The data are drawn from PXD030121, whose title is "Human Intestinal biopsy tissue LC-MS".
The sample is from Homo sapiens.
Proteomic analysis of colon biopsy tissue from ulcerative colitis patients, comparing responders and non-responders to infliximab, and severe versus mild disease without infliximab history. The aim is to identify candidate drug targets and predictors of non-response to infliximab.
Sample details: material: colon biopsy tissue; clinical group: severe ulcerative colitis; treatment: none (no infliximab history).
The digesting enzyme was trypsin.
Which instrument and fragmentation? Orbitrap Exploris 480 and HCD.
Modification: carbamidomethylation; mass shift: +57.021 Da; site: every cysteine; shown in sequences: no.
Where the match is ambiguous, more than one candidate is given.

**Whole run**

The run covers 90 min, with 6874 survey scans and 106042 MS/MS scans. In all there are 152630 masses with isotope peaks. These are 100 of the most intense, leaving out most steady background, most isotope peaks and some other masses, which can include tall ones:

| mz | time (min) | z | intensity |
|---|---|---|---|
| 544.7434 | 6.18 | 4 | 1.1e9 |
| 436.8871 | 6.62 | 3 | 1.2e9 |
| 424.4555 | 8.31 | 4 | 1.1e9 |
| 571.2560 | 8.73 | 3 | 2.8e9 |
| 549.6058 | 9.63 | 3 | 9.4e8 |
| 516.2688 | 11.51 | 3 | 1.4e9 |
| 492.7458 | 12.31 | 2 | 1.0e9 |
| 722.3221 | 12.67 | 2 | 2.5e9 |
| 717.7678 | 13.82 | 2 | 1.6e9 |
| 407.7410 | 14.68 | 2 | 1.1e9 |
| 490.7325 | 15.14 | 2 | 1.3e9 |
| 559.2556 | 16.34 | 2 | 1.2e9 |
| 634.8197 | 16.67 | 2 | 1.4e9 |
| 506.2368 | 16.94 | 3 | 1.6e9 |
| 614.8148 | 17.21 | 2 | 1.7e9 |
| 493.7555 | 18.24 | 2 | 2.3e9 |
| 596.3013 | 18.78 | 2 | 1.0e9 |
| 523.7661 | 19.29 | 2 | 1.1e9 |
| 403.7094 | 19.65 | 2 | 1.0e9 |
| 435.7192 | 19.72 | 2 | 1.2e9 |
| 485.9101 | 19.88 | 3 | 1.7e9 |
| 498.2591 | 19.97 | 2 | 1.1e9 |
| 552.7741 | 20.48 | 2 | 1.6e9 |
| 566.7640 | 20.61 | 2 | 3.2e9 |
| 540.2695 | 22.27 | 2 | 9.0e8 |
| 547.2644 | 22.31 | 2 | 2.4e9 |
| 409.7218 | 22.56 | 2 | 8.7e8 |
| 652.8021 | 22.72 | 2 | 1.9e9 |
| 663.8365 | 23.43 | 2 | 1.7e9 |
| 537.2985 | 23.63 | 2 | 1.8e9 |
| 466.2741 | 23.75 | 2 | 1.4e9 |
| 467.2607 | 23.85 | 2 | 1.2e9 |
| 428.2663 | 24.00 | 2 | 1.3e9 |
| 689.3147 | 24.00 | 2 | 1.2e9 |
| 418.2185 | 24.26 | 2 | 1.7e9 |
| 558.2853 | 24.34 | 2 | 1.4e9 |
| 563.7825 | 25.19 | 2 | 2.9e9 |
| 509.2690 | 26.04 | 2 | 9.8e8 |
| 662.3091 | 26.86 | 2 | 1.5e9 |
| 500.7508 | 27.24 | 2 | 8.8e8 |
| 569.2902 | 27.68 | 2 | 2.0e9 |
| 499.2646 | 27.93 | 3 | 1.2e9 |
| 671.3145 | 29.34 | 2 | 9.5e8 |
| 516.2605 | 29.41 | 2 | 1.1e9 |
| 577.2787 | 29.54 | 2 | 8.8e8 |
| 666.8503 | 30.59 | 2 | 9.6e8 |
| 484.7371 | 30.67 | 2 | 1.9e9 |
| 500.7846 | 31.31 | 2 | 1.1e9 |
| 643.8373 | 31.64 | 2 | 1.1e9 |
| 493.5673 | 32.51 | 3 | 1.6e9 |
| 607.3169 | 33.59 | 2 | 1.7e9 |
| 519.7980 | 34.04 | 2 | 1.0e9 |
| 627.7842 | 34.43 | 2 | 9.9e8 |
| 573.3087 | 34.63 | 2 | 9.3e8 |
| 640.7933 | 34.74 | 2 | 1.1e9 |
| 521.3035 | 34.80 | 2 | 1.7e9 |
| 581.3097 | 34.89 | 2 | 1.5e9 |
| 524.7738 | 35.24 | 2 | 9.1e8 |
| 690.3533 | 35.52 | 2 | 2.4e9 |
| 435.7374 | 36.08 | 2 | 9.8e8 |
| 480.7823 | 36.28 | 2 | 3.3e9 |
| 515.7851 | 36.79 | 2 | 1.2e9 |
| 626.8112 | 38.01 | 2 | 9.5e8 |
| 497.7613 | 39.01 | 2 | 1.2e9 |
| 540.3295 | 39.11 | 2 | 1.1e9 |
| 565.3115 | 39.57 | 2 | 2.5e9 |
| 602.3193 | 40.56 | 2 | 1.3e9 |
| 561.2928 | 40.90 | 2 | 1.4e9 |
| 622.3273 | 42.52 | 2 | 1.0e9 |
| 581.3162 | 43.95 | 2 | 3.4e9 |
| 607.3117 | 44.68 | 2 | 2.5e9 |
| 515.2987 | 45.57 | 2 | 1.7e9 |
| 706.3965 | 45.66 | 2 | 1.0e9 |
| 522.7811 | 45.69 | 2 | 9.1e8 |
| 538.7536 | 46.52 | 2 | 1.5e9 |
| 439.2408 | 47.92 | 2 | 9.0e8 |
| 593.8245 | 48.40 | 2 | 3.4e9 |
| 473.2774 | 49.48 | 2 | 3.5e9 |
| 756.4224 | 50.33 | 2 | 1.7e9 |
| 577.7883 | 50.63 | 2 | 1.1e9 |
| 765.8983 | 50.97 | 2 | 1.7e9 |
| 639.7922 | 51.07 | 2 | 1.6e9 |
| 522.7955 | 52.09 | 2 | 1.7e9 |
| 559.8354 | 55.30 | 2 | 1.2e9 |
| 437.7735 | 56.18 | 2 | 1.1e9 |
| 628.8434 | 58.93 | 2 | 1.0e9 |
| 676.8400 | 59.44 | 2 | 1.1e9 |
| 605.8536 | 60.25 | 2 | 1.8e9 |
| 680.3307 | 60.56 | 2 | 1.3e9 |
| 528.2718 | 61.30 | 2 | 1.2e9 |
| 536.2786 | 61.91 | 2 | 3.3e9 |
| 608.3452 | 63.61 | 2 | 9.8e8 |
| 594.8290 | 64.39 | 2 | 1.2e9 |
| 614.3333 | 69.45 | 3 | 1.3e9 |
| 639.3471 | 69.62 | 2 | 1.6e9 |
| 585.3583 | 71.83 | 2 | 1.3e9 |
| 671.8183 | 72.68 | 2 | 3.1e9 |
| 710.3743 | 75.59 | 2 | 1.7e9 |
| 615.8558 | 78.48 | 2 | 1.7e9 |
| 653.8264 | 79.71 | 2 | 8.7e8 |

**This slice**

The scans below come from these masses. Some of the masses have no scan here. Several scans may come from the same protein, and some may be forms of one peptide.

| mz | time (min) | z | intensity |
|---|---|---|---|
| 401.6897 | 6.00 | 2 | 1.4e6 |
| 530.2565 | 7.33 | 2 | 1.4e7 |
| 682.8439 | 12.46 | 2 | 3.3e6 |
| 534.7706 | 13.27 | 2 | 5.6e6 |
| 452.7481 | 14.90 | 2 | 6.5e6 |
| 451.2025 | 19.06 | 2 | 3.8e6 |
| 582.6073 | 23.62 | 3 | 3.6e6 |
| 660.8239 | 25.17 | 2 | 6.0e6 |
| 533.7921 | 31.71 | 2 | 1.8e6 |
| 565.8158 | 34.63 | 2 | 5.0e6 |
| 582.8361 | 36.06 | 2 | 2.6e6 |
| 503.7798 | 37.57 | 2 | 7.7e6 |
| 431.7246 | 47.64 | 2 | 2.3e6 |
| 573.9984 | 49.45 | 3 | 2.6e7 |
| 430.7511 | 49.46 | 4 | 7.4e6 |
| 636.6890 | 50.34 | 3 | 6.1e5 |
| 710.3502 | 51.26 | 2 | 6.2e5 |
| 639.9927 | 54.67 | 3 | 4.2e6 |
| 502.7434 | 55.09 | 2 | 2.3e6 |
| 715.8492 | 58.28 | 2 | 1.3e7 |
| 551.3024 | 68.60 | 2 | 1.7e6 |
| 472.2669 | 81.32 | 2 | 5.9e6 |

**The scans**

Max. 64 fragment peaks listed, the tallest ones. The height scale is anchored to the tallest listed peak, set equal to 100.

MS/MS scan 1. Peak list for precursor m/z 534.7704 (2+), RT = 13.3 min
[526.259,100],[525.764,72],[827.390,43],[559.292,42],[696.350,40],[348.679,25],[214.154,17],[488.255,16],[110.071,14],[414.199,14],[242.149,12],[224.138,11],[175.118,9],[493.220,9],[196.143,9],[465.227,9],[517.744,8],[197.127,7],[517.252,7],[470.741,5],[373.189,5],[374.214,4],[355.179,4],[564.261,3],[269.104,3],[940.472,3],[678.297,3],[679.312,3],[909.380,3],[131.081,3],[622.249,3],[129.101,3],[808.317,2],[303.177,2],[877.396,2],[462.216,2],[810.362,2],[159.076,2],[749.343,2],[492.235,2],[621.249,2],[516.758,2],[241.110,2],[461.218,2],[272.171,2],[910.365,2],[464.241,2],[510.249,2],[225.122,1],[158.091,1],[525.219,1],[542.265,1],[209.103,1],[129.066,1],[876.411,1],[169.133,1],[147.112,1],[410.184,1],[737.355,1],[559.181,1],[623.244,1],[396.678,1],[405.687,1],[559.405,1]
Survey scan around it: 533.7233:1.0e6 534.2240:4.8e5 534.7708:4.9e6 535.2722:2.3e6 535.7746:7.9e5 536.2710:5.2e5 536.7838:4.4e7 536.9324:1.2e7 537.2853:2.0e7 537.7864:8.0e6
Ion assignments: immonium H = 110.071, y1-NH3+ = 158.091, y1+ = 175.118, int(HA) = 209.103, a2+ = 214.154, b2-H2O+ = 224.138, b2-NH3+ = 225.122, int(MH-CO) = 241.110, b2+ = 242.149, int(MH) = 269.104, y2+ = 303.177, y6++ = 348.679, b3-H2O+ = 355.179, b3+ = 373.189, y3+ = 374.214, y7-NH3++ = 405.687, y7++ = 414.199, y8++ = 470.741, y4+ = 488.255, b4-H2O+ = 492.235, b4-NH3+ = 493.220, b4+ = 510.249, precursor-H2O++ = 525.764, precursor-NH3++ = 526.259, y5-NH3+ = 542.265, y5+ = 559.292, b5-NH3+ = 564.261, b6-NH3+ = 678.297, y6+ = 696.350, b7-NH3+ = 749.343, y7-NH3+ = 810.362, y7+ = 827.390, b8-H2O+ = 876.411, b8-NH3+ = 877.396, y8+ = 940.472
Sequence: QLMHANAQR [0.99]
From: Gamma-interferon-inducible lysosomal thiol reductase (IFI30, P13284)

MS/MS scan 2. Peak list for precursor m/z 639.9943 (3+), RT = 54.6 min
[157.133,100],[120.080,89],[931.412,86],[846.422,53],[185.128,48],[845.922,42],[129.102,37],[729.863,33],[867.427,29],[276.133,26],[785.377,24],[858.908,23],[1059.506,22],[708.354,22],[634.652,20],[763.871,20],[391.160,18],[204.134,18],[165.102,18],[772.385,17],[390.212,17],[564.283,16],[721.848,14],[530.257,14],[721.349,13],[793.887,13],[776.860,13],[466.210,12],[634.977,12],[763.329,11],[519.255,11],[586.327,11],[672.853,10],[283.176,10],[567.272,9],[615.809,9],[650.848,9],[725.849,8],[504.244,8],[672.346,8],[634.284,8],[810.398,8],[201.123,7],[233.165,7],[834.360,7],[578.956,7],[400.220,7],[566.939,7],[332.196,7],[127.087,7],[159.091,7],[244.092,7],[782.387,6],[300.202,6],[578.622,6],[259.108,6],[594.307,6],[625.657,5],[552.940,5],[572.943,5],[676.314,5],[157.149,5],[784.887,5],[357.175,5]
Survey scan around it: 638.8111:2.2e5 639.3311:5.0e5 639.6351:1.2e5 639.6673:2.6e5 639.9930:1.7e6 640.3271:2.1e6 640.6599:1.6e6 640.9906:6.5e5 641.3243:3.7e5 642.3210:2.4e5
Ion assignments: immonium F = 120.080, y1-H2O+ = 129.102, a2+ = 157.133, immonium W = 159.091, b2+ = 185.128, y2+ = 204.134, int(QD) = 244.092, int(FQ) = 276.133, int(K(carb)K) = 300.202, b3+ = 332.196, int(QDI) = 357.175, y3+ = 390.212, int(FQD) = 391.160, int(DIK(carb)) = 400.220, y8++ = 466.210, int(LFQD) = 504.244, y4+ = 519.255, y9++ = 530.257, y14+++ = 578.622, y14+++ isotope = 578.956, y10++ = 615.809, y5+ = 634.284, y11++ = 672.346, y11++ isotope = 672.853, y12-NH3++ = 721.349, y12-NH3++ isotope = 721.848, y12++ = 729.863, y6+ = 763.329, y13-H2O++ = 784.887, y13-NH3++ = 785.377, y13++ = 793.887, y7+ = 834.360, y14-NH3++ = 858.908, y14++ = 867.427, y8+ = 931.412, y9+ = 1059.506
Sequence: ALFQDIK(carb)KPAEDEWGK [0.90]
From: Ferritin light chain (FTL, P02792)

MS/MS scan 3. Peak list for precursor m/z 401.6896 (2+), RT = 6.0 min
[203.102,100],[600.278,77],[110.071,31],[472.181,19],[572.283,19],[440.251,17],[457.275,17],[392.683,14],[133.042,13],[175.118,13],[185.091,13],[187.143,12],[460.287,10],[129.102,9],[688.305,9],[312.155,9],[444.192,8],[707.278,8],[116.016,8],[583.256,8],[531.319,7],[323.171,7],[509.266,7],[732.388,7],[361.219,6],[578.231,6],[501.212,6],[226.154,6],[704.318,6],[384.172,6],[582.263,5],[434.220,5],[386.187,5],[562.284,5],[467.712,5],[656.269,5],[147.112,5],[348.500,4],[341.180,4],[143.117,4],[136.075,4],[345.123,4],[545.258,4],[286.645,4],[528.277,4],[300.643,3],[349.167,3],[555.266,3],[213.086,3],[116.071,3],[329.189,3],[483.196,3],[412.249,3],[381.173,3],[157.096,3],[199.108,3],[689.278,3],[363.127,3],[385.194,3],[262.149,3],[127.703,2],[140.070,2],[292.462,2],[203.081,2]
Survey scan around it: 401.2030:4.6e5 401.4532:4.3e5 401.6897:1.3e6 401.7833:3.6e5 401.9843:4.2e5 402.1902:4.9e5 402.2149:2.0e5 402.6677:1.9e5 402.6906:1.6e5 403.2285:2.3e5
Ion assignments: immonium C(cam) = 133.042, y2-H2O+ = 185.091, y2+ = 203.102, int(PD) = 213.086, b2+ = 226.154, b5++ = 300.643, int(PDV) = 312.155, b3-H2O+ = 323.171, b3+ = 341.180, y3-H2O+ = 345.123, b6++ = 349.167, y3+ = 363.127, precursor-H2O++ = 392.683, b4+ = 440.251, y4-H2O+ = 444.192, int(PDVC) = 472.181, a5+ = 572.283, b5-H2O+ = 582.263, b5-NH3+ = 583.256, b5+ = 600.278, y6-H2O+ = 656.269
Sequence: KPDVCPS [0.95]
From: Gamma-interferon-inducible lysosomal thiol reductase (IFI30, P13284)

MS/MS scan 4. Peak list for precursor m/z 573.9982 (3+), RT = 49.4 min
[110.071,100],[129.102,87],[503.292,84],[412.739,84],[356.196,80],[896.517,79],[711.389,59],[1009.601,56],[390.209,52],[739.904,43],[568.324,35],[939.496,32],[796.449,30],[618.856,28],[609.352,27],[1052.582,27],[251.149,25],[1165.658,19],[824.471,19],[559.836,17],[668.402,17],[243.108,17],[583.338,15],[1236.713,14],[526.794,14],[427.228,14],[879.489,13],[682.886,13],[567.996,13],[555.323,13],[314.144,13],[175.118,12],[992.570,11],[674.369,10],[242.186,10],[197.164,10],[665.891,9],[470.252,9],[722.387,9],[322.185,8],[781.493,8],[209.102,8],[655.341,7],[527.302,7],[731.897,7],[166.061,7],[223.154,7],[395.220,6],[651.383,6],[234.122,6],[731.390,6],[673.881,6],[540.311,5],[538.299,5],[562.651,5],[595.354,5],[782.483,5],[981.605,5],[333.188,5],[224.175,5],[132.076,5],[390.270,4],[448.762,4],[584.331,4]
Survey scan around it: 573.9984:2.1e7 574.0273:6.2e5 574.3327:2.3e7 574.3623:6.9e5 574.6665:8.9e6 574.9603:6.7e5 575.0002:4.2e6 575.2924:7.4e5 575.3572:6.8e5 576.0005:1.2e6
Ion assignments: immonium H = 110.071, y1+ = 175.118, int(HA) = 209.102, int(LH-CO) = 223.154, b2-H2O+ = 224.175, b2+ = 242.186, int(NQ) = 243.108, int(LH) = 251.149, int(NQA) = 314.144, int(LHA) = 322.185, y3+ = 333.188, y7++ = 356.196, y4+ = 390.209, y8++ = 412.739, int(LNQA) = 427.228, b8++ = 448.762, y9++ = 470.252, y5+ = 503.292, y10++ = 526.794, b5-NH3+ = 538.299, b5+ = 555.323, precursor-H2O+++ = 567.996, precursor-NH3+++ = 568.324, y11++ = 583.338, b11++ = 609.352, y12++ = 618.856, b6-NH3+ = 651.383, b12++ = 665.891, b6+ = 668.402, y13-H2O++ = 673.881, y13-NH3++ = 674.369, y13++ = 682.886, y7+ = 711.389, y14-NH3++ = 731.390, y14-NH3++ isotope = 731.897, y14++ = 739.904, b7+ = 781.493, y15++ = 796.449, y8+ = 824.471, b8-NH3+ = 879.489, b8+ = 896.517, y9+ = 939.496, a9+ = 981.605, b9-NH3+ = 992.570, b9+ = 1009.601, y10+ = 1052.582, y11+ = 1165.658, y12+ = 1236.713
Sequence: KLNQALLDLHALGSAR [0.99]
From: Ferritin light chain (FTL, P02792)

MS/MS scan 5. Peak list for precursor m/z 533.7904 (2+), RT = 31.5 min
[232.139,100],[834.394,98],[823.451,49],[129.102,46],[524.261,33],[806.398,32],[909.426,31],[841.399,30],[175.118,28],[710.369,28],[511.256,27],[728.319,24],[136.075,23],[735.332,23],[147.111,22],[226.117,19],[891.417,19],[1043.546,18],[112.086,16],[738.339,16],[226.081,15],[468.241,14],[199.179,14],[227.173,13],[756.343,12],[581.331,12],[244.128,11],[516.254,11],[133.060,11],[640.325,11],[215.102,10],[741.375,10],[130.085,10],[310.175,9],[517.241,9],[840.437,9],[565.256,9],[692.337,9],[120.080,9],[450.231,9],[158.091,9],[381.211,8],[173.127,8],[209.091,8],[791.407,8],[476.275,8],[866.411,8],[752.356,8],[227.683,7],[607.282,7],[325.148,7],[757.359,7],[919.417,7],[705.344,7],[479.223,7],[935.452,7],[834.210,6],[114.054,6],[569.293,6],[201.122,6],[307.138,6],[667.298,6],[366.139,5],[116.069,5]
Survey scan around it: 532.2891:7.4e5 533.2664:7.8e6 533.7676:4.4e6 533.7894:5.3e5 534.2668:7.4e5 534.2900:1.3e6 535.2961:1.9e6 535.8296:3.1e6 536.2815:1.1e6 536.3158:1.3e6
Ion assignments: immonium F = 120.080, y1-H2O+ = 129.102, y1-NH3+ = 130.085, y1+ = 147.111, b2-H2O+ = 226.117, b2+ = 244.128, y3+ = 381.211, y4-H2O+ = 450.231, y4+ = 468.241, y8++ = 476.275, y5+ = 581.331, y6+ = 710.369, y7+ = 823.451
Sequence: DKLELSFSK [0.99]
From: N-myc-interactor (NMI, Q13287)

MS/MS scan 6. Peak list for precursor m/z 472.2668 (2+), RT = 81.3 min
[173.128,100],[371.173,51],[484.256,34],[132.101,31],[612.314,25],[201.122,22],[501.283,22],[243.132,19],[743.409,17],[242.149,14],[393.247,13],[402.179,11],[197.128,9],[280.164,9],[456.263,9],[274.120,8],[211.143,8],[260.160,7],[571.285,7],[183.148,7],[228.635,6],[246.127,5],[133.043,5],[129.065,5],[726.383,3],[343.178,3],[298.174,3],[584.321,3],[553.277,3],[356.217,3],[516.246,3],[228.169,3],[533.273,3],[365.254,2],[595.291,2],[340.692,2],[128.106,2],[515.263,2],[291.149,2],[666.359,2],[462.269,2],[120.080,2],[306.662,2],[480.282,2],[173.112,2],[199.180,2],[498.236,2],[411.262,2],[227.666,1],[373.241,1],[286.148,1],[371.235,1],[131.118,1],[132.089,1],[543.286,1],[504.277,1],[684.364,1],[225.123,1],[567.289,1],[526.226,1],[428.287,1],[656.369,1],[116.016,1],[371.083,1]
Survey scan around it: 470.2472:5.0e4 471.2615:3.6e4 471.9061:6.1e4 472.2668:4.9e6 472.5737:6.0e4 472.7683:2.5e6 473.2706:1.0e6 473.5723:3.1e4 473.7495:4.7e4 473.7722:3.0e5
Ion assignments: y1+ = 132.101, immonium C(cam) = 133.043, a2+ = 173.128, int(LP-CO) = 183.148, b2+ = 201.122, int(LP) = 211.143, y2-H2O+ = 242.149, y2-NH3+ = 243.132, int(LC-CO) = 246.127, y2+ = 260.160, int(LC) = 274.120, b3-H2O+ = 280.164, b3+ = 298.174, y3-NH3+ = 356.217, int(PLC) = 371.173, y3+ = 373.241, b4-H2O+ = 393.247, int(CLQ) = 402.179, b4+ = 411.262, int(LPLC) = 484.256, y4-H2O+ = 515.263, y4-NH3+ = 516.246, y4+ = 533.273, b5-H2O+ = 553.277, b5+ = 571.285, int(PLCLQ) = 612.314, b6-H2O+ = 666.359, b6+ = 684.364, y6-NH3+ = 726.383, y6+ = 743.409
Sequence: SLPLCLQL [0.99]
From: Gamma-interferon-inducible lysosomal thiol reductase (IFI30, P13284)

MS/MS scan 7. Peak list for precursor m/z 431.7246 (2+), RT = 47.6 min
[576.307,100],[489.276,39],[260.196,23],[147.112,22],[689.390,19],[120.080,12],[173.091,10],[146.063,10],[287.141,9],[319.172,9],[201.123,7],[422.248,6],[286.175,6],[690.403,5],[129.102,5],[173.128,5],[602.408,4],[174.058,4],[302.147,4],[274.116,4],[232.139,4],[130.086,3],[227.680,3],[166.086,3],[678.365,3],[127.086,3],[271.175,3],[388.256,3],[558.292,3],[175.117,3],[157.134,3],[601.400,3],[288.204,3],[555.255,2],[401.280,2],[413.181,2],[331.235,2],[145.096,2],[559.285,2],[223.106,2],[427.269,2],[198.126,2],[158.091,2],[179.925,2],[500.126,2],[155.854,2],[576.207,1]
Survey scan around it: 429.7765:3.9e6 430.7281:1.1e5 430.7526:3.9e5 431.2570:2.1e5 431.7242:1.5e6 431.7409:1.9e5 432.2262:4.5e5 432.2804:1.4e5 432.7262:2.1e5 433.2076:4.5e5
Ion assignments: y1-H2O+ = 129.102, y1-NH3+ = 130.086, a1+ = 146.063, y1+ = 147.112, int(LS-CO) = 173.128, b1+ = 174.058, int(LS) = 201.123, b2+ = 287.141, b4-H2O+ = 413.181, y4+ = 489.276, y5-H2O+ = 558.292, y5-NH3+ = 559.285, y5+ = 576.307, y6+ = 689.390
Sequence: (ac)-MLSGERK [0.95]
From: Ras-interacting protein 1 (RASIP1, Q5U651)

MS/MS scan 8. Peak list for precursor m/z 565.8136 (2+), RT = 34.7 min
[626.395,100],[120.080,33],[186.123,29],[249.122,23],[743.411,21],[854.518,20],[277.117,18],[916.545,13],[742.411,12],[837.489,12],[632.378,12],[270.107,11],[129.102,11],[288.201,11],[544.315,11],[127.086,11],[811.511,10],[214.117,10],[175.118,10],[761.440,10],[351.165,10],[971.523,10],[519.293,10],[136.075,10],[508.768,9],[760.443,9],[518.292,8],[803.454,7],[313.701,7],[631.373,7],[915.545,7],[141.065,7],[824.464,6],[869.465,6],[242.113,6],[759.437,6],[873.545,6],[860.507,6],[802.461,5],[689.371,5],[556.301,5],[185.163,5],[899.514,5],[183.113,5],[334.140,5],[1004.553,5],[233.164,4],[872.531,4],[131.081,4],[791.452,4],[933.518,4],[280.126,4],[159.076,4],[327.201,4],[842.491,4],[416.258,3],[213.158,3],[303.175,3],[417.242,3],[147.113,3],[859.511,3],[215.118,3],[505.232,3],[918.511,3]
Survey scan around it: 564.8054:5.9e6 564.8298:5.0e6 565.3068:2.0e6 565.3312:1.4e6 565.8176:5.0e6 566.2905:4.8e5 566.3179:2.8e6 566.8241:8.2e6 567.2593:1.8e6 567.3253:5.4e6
Ion assignments: immonium F = 120.080, y1+ = 175.118, a2+ = 249.122, b2+ = 277.117, y2+ = 303.175, y5++ = 313.701, b3+ = 334.140, y3+ = 416.258, b4+ = 505.232, y5+ = 626.395, y7-NH3+ = 837.489, y7+ = 854.518
Sequence: FEGK(carb)PLLQR [0.90]
From: BolA-like protein 2 (BOLA2, Q9H3K6)

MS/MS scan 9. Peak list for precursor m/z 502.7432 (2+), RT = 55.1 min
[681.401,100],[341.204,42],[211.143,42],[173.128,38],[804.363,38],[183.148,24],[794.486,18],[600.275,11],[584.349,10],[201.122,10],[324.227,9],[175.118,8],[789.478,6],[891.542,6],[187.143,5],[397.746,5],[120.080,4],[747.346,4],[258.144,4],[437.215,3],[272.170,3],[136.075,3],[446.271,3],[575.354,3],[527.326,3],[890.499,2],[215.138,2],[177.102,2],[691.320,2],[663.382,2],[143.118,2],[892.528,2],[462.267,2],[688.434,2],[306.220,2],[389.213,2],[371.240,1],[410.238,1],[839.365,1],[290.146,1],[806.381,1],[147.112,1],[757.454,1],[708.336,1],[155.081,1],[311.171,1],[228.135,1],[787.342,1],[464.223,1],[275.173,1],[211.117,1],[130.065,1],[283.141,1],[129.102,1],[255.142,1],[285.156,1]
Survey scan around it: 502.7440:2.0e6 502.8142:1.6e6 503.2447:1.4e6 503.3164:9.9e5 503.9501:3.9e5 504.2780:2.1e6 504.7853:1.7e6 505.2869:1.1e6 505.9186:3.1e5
Ion assignments: immonium F = 120.080, immonium Y = 136.075, a2+ = 173.128, y1+ = 175.118, b2+ = 201.122, b3+ = 258.144, y2+ = 290.146, y3+ = 437.215, y4+ = 600.275, y5+ = 747.346, y6-NH3+ = 787.342, y6+ = 804.363
Sequence: SLGFYFDR [0.99]
From: Ferritin light chain (FTL, P02792)

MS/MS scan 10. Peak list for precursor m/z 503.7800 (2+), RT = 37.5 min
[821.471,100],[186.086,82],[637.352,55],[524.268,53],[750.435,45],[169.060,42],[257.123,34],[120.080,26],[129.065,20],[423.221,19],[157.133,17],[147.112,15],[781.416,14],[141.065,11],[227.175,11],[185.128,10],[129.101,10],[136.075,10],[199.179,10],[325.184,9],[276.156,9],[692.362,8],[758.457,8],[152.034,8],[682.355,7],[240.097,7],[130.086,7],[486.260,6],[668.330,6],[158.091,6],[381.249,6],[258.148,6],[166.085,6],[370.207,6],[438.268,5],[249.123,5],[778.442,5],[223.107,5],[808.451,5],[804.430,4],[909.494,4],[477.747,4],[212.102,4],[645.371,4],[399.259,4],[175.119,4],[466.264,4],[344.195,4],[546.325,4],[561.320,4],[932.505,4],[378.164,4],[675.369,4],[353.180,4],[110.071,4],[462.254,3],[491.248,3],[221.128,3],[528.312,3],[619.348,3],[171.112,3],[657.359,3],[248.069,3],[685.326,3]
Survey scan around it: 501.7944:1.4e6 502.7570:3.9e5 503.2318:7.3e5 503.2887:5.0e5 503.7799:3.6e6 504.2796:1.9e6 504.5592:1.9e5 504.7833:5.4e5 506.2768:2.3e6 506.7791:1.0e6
Ion assignments: immonium F = 120.080, y1-H2O+ = 129.101, y1-NH3+ = 130.086, y1+ = 147.112, int(AL-CO) = 157.133, a2+ = 158.091, b2-NH3+ = 169.060, int(AL) = 185.128, b2+ = 186.086, int(LI-CO) = 199.179, int(TF-CO) = 221.128, int(LI) = 227.175, b3-NH3+ = 240.097, int(TF) = 249.123, b3+ = 257.123, y2+ = 276.156, b4-NH3+ = 353.180, b4+ = 370.207, int(TFE) = 378.164, int(ALIT) = 399.259, y3+ = 423.221, b5-NH3+ = 466.264, int(ITFE) = 491.248, y4+ = 524.268, y5-H2O+ = 619.348, y5+ = 637.352, y6+ = 750.435, y7+ = 821.471, y8-NH3+ = 932.505
Sequence: GQALITFEK [0.99]
From: N-myc-interactor (NMI, Q13287)

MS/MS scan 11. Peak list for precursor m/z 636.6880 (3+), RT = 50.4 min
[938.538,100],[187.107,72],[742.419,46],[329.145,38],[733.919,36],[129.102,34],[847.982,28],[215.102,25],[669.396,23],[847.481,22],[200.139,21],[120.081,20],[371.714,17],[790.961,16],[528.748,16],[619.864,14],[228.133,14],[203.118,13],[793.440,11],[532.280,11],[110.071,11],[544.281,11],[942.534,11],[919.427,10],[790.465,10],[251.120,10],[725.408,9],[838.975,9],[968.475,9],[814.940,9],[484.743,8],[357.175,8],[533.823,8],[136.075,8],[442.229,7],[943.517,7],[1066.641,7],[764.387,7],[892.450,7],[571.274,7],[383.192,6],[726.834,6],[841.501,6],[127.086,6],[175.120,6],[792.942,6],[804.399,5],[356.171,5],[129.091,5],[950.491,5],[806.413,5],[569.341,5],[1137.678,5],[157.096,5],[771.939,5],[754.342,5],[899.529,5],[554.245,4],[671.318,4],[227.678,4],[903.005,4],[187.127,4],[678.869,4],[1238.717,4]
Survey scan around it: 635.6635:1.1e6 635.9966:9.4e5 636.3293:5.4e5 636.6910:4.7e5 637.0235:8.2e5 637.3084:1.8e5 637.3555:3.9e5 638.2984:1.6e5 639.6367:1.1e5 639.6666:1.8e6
Ion assignments: int(GV-CO) = 129.102, int(GV) = 157.096, y1+ = 175.120, a2+ = 187.107, int(AK) = 200.139, b2+ = 215.102, int(NL) = 228.133, b3+ = 329.145, int(NLE) = 357.175, y7++ = 371.714, b4+ = 442.229, y5+ = 532.280, y10++ = 533.823, b5-NH3+ = 554.245, y11++ = 569.341, b5+ = 571.274, y12++ = 619.864, y13++ = 669.396, y14++ = 733.919, y7+ = 742.419, y15++ = 790.465, y15++ isotope = 790.961, y16-NH3++ = 838.975, y8+ = 841.501, y16++ = 847.481, y16++ isotope = 847.982, y9+ = 938.538, y10+ = 1066.641, y11+ = 1137.678, y12+ = 1238.717
Sequence: DVNLEVTAKPVPLNSGVR [0.99]
From: N-myc-interactor (NMI, Q13287)

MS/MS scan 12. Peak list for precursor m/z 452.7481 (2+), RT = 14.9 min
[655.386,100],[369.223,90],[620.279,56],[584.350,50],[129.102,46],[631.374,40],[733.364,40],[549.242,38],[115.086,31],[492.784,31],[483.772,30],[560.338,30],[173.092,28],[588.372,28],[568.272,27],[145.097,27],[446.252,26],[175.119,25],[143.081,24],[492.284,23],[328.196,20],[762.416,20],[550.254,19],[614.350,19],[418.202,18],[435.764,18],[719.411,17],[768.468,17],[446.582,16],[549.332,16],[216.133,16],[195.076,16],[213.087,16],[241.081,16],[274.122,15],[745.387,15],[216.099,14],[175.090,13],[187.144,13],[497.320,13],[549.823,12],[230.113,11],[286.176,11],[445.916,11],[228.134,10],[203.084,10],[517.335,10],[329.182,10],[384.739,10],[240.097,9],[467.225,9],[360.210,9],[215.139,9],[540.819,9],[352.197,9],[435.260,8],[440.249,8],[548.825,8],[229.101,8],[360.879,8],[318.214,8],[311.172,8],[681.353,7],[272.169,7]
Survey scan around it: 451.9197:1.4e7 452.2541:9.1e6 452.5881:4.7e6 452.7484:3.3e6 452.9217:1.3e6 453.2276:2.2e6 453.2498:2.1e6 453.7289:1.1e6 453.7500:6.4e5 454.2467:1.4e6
Ion assignments: a2+ = 115.086, y1-H2O+ = 129.102, b2+ = 143.081, b3+ = 274.122, y2+ = 318.214, y4+ = 560.338, y5-NH3+ = 614.350, y5+ = 631.374, y6-NH3+ = 745.387, y6+ = 762.416
Sequence: AAMALEK(carb)K [0.75]; or AAMALEKK(carb) [0.15]
From: Ferritin light chain (FTL, P02792)

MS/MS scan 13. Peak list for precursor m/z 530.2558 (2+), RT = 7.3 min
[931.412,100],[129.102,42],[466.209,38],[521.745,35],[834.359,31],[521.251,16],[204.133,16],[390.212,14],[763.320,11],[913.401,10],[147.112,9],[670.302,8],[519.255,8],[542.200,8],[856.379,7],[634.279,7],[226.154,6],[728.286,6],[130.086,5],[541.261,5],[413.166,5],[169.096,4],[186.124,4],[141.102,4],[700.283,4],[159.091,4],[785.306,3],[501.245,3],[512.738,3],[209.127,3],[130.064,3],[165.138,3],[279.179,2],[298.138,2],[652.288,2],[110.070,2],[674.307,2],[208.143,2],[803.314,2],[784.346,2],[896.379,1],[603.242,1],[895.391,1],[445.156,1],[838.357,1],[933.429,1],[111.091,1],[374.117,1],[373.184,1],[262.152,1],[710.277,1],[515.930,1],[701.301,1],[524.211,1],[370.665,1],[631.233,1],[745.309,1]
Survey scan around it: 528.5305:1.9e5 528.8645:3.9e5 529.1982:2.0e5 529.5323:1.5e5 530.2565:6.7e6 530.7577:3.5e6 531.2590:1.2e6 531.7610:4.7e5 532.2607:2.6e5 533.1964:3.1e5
Against scan 2, the neutral mass is about 858.46 Da lighter. Recurring here: scan 2's y2+, y3+, y4+, y5+, y6+, y7+, y8+ and y8++.
Ion assignments: y1-H2O+ = 129.102, y1-NH3+ = 130.086, int(PA-CO) = 141.102, y1+ = 147.112, immonium W = 159.091, int(PA) = 169.096, y2-H2O+ = 186.124, y2+ = 204.133, b2-H2O+ = 208.143, b2-NH3+ = 209.127, b2+ = 226.154, b3-H2O+ = 279.179, int(PAE) = 298.138, y3-NH3+ = 373.184, int(EDE) = 374.117, y3+ = 390.212, int(PAED) = 413.166, int(AEDE) = 445.156, y8++ = 466.209, y4-H2O+ = 501.245, y4+ = 519.255, precursor-H2O++ = 521.251, precursor-NH3++ = 521.745, b5+ = 541.261, y5+ = 634.279, b6-H2O+ = 652.288, b6+ = 670.302, int(PAEDEW) = 728.286, y6-H2O+ = 745.309, y6+ = 763.320, y7+ = 834.359, b7+ = 856.379, b8-H2O+ = 895.391, b8-NH3+ = 896.379, b8+ = 913.401, y8+ = 931.412
Sequence: KPAEDEWGK [0.99]
From: Ferritin light chain (FTL, P02792)

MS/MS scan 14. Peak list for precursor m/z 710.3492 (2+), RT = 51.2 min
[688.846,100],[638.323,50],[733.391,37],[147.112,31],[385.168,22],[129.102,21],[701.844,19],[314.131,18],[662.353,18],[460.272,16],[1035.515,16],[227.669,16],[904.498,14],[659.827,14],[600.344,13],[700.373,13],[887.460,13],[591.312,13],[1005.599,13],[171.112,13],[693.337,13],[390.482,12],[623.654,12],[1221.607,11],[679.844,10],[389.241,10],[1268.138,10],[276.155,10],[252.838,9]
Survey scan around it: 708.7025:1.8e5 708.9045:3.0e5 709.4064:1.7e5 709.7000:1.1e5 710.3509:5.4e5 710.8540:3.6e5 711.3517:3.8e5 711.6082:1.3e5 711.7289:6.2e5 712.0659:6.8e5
Ion assignments: y1-H2O+ = 129.102, y1+ = 147.112, a2+ = 171.112, y2+ = 276.155, b3+ = 314.131, b4+ = 385.168, y3+ = 389.241, y4+ = 460.272, y5+ = 591.312, y12++ = 659.827, y6+ = 662.353, precursor-NH3++ = 701.844, y7+ = 733.391, y8-NH3+ = 887.460, y8+ = 904.498, y9+ = 1035.515, y11+ = 1221.607
Sequence: TPDAMK(carb)AAMALEK [0.90]
From: Ferritin light chain (FTL, P02792)

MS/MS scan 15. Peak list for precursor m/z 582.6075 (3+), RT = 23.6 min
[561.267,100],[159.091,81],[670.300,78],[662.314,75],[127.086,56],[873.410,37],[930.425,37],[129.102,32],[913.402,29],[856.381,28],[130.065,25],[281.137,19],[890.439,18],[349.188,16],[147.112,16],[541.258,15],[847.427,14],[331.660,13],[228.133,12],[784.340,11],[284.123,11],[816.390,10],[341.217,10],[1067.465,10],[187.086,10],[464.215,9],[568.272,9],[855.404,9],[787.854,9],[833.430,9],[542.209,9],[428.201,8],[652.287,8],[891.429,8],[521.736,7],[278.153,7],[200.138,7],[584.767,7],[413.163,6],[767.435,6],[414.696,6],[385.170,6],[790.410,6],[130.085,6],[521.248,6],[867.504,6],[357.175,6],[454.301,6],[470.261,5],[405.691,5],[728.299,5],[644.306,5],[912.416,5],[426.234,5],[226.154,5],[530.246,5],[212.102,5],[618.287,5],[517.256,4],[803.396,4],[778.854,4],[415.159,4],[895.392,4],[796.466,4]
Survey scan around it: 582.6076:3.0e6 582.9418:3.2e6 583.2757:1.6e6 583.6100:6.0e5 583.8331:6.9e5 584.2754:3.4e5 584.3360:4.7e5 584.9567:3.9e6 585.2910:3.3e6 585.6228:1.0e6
Against scan 13, this peptide measures about 686.30 Da heavier. The peaks in common include that scan's b2+, b5+, b6+, b7+, b8+ and y1+. Shifted by that mass: that scan's y2+ to 890.439 (y8+ here).
Ion assignments: y1-H2O+ = 129.102, y1-NH3+ = 130.085, y1+ = 147.112, immonium W = 159.091, b2+ = 226.154, y2+ = 278.153, y5++ = 281.137, int(PDA) = 284.123, y6++ = 331.660, y3+ = 349.188, int(TPDA) = 385.170, int(PAED) = 413.163, b4+ = 426.234, y4+ = 464.215, y9-NH3++ = 530.246, b5+ = 541.258, int(PAEDE) = 542.209, y5+ = 561.267, b10-NH3++ = 584.767, y6-H2O+ = 644.306, b6-H2O+ = 652.287, y6+ = 662.314, b6+ = 670.300, y7-NH3+ = 816.390, b7+ = 856.381, y8-NH3+ = 873.410, y8+ = 890.439, b8-H2O+ = 895.392, b8+ = 913.402, b9-NH3+ = 1067.465
Sequence: KPAEDEWGK(carb)TPDAMK [0.90]
From: Ferritin light chain (FTL, P02792)

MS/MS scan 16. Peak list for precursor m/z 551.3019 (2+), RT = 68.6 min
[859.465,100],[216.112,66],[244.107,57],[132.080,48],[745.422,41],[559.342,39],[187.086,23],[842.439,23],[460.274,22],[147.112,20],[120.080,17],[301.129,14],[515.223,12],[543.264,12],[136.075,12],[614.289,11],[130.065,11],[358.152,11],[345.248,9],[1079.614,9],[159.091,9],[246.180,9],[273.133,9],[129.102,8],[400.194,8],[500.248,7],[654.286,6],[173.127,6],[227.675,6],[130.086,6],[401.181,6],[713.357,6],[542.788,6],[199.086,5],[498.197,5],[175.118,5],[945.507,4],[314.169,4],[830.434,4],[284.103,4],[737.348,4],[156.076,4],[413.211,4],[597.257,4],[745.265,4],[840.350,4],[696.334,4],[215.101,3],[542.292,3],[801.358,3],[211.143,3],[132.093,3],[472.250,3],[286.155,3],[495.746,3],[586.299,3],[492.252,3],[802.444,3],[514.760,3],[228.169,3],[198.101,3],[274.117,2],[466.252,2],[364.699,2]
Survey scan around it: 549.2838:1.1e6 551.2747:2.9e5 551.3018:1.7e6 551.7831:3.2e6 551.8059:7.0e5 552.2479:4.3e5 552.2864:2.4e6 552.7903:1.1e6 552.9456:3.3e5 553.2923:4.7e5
Ion assignments: y1-H2O+ = 129.102, y1-NH3+ = 130.086, y1+ = 147.112, b2+ = 286.155, y4+ = 460.274, precursor-H2O++ = 542.292, precursor-NH3++ = 542.788, y5+ = 559.342, b6-NH3+ = 696.334, b6+ = 713.357
Sequence: REQEVAELK [0.60]; or something else [0.40]

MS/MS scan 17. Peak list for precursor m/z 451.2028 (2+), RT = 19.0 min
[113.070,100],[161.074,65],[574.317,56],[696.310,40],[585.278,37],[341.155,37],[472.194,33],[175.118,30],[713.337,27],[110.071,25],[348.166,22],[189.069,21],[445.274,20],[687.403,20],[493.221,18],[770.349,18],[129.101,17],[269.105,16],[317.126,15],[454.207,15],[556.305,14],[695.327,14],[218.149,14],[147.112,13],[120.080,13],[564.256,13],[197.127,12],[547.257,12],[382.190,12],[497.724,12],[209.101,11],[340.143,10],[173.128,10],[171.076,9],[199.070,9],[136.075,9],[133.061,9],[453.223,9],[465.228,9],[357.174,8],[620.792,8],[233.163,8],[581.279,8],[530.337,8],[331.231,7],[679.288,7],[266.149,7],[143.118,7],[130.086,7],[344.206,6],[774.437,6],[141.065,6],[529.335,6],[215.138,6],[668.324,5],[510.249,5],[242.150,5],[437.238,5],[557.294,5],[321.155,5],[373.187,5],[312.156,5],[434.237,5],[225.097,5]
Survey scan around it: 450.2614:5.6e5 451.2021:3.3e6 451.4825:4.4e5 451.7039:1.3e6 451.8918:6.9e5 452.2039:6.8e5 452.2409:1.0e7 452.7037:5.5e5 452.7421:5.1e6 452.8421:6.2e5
Ion assignments: immonium H = 110.071, y1+ = 133.061, a2+ = 161.074, b2+ = 189.069, b3+ = 317.126, int(MHA) = 340.143, y3+ = 341.155, y6++ = 357.174, int(MQL) = 373.187, int(LMH) = 382.190, int(LMHA) = 453.223, y4+ = 472.194, int(QLMH) = 510.249, y5+ = 585.278, y6-NH3+ = 696.310, y6+ = 713.337
Sequence: GMQLMHAN [0.98]
From: Gamma-interferon-inducible lysosomal thiol reductase (IFI30, P13284)

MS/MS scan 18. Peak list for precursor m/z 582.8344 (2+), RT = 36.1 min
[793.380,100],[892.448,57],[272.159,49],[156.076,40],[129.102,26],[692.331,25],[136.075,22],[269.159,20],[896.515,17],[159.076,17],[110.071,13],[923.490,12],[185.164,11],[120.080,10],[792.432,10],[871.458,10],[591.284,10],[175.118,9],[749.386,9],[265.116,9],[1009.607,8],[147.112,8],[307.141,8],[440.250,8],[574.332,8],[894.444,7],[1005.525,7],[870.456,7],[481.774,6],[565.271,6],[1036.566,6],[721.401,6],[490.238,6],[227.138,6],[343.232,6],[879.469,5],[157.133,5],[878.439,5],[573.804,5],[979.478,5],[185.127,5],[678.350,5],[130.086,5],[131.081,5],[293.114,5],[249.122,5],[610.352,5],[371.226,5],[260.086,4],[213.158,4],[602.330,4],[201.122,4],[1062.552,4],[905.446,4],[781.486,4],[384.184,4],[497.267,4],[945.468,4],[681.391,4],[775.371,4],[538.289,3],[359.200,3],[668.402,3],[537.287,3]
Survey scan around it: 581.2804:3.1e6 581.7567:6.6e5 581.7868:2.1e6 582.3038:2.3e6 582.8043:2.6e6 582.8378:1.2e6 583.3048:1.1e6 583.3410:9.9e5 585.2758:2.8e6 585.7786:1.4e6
Against scan 4, the neutral mass is about 555.32 Da lighter. Shared peaks include that scan's b6+, b7+, b8+ and b9+. Shifted by that mass: scan 4's y7+ to 156.076 (y1+ here), y8+ to 269.159 (y2+ here), y9+ to 384.184 (y3+ here), y10+ to 497.267 (y4+ here), y11+ to 610.352 (y5+ here).
Ion assignments: immonium H = 110.071, y1+ = 156.076, y2+ = 269.159, y3+ = 384.184, b8-NH3++ = 440.250, y4+ = 497.267, b5-NH3+ = 538.289, precursor-NH3++ = 574.332, y5+ = 610.352, b6+ = 668.402, y6+ = 681.391, b7+ = 781.486, y7-NH3+ = 792.432, b8+ = 896.515, y8+ = 923.490, b9+ = 1009.607, y9+ = 1036.566
Sequence: KLNQALLDLH [0.90]
From: Ferritin light chain (FTL, P02792)

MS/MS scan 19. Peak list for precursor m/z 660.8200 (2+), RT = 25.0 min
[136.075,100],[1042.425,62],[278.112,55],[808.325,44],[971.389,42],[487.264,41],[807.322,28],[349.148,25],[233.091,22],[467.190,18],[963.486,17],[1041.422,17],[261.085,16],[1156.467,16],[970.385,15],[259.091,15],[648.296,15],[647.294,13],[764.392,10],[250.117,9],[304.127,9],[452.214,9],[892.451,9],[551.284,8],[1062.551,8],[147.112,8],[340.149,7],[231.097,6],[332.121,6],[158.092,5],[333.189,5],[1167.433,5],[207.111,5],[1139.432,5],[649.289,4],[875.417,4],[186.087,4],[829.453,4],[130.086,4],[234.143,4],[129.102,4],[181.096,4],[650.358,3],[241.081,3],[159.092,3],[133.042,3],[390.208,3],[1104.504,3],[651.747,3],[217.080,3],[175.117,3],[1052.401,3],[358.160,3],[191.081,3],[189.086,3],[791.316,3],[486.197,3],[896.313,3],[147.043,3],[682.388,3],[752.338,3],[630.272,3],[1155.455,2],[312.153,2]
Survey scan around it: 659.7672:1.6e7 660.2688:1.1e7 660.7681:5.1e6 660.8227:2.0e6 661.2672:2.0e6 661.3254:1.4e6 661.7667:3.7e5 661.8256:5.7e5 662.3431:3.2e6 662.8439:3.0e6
Ion assignments: y1-H2O+ = 129.102, y1-NH3+ = 130.086, y1+ = 147.112, a2+ = 231.097, y2+ = 234.143, b2-H2O+ = 241.081, b2+ = 259.091, b3-H2O+ = 340.149, b3+ = 358.160, y4+ = 452.214, y5+ = 551.284, y7+ = 764.392, y8-NH3+ = 875.417, y8+ = 892.451, y9+ = 963.486, y10+ = 1062.551
Sequence: EEVAQNVVSMSK [0.90]
From: N-myc-interactor (NMI, Q13287)

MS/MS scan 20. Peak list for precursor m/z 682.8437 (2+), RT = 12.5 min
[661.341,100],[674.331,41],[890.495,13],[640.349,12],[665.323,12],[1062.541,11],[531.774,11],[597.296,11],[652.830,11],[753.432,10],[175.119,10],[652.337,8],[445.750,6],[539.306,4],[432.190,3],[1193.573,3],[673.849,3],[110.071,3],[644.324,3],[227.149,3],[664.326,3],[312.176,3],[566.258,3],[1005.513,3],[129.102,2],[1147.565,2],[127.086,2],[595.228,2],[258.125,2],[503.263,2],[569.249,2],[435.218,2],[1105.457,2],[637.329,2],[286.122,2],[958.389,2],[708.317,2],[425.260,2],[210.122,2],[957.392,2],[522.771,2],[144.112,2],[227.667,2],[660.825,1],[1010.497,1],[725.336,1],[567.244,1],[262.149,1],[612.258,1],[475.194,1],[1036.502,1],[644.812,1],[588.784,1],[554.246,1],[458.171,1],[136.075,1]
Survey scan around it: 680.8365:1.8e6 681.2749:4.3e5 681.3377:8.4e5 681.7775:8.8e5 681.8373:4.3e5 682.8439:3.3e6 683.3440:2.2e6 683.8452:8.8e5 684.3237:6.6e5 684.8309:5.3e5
Ion assignments: immonium H = 110.071, a1+ = 144.112, y1+ = 175.119, b2-NH3+ = 286.122, y2+ = 312.176, y3+ = 425.260, y7++ = 445.750, b4-NH3+ = 458.171, b4+ = 475.194, y8++ = 503.263, y9-H2O++ = 522.771, y9++ = 531.774, y4+ = 539.306, y10-NH3++ = 588.784, b5-NH3+ = 595.228, y10++ = 597.296, b5+ = 612.258, y5+ = 640.349, precursor-NH3++ = 674.331, b6-NH3+ = 708.317, b6+ = 725.336, y6+ = 753.432, y7+ = 890.495, y8+ = 1005.513, y9+ = 1062.541, y10+ = 1193.573
Sequence: K(carb)MGDHLTNLHR [0.75]; or (carb)-KMGDHLTNLHR [0.15]
From: Ferritin light chain (FTL, P02792)

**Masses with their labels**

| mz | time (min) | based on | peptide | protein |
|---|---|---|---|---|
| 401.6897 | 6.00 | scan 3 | KPDVCPS | IFI30 |
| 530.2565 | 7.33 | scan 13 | KPAEDEWGK | FTL |
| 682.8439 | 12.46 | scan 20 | K(carb)MGDHLTNLHR (site uncertain) | FTL |
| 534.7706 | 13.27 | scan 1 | QLMHANAQR | IFI30 |
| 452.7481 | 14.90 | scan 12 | AAMALEK(carb)K (site uncertain) | FTL |
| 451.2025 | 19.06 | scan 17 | GMQLMHAN | IFI30 |
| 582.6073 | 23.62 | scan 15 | KPAEDEWGK(carb)TPDAMK | FTL |
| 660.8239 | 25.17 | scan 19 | EEVAQNVVSMSK | NMI |
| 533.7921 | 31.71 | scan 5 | DKLELSFSK | NMI |
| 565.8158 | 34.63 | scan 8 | FEGK(carb)PLLQR | BOLA2 |
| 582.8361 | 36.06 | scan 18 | KLNQALLDLH | FTL |
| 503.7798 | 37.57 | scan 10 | GQALITFEK | NMI |
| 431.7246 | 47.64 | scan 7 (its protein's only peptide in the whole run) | (ac)-MLSGERK | RASIP1 (rests on one peptide) |
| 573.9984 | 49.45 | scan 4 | KLNQALLDLHALGSAR | FTL |
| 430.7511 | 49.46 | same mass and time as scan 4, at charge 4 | KLNQALLDLHALGSAR | FTL |
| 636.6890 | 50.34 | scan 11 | DVNLEVTAKPVPLNSGVR | NMI |
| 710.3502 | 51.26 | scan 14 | TPDAMK(carb)AAMALEK | FTL |
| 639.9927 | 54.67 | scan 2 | ALFQDIK(carb)KPAEDEWGK | FTL |
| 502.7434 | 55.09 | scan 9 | SLGFYFDR | FTL |
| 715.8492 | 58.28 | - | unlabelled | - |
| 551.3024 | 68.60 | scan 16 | REQEVAELK (uncertain) | - |
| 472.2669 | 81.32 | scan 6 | SLPLCLQL | IFI30 |

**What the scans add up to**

- Scans 1, 3, 6 and 17: 4 peptides of Gamma-interferon-inducible lysosomal thiol reductase (IFI30, P13284). These scans cover residues 158-165, 184-194 and 233-239 of its 250 residues.
- Scans 2, 4, 9, 12, 13, 14, 15, 18 and 20: 9 peptides of Ferritin light chain (FTL, P02792). These scans cover residues 33-40, 77-121 and 144-154 of its 175 residues.
- Scans 5, 10, 11 and 19: 4 peptides of N-myc-interactor (NMI, Q13287). These scans cover residues 103-123, 130-147 and 175-183 of its 307 residues.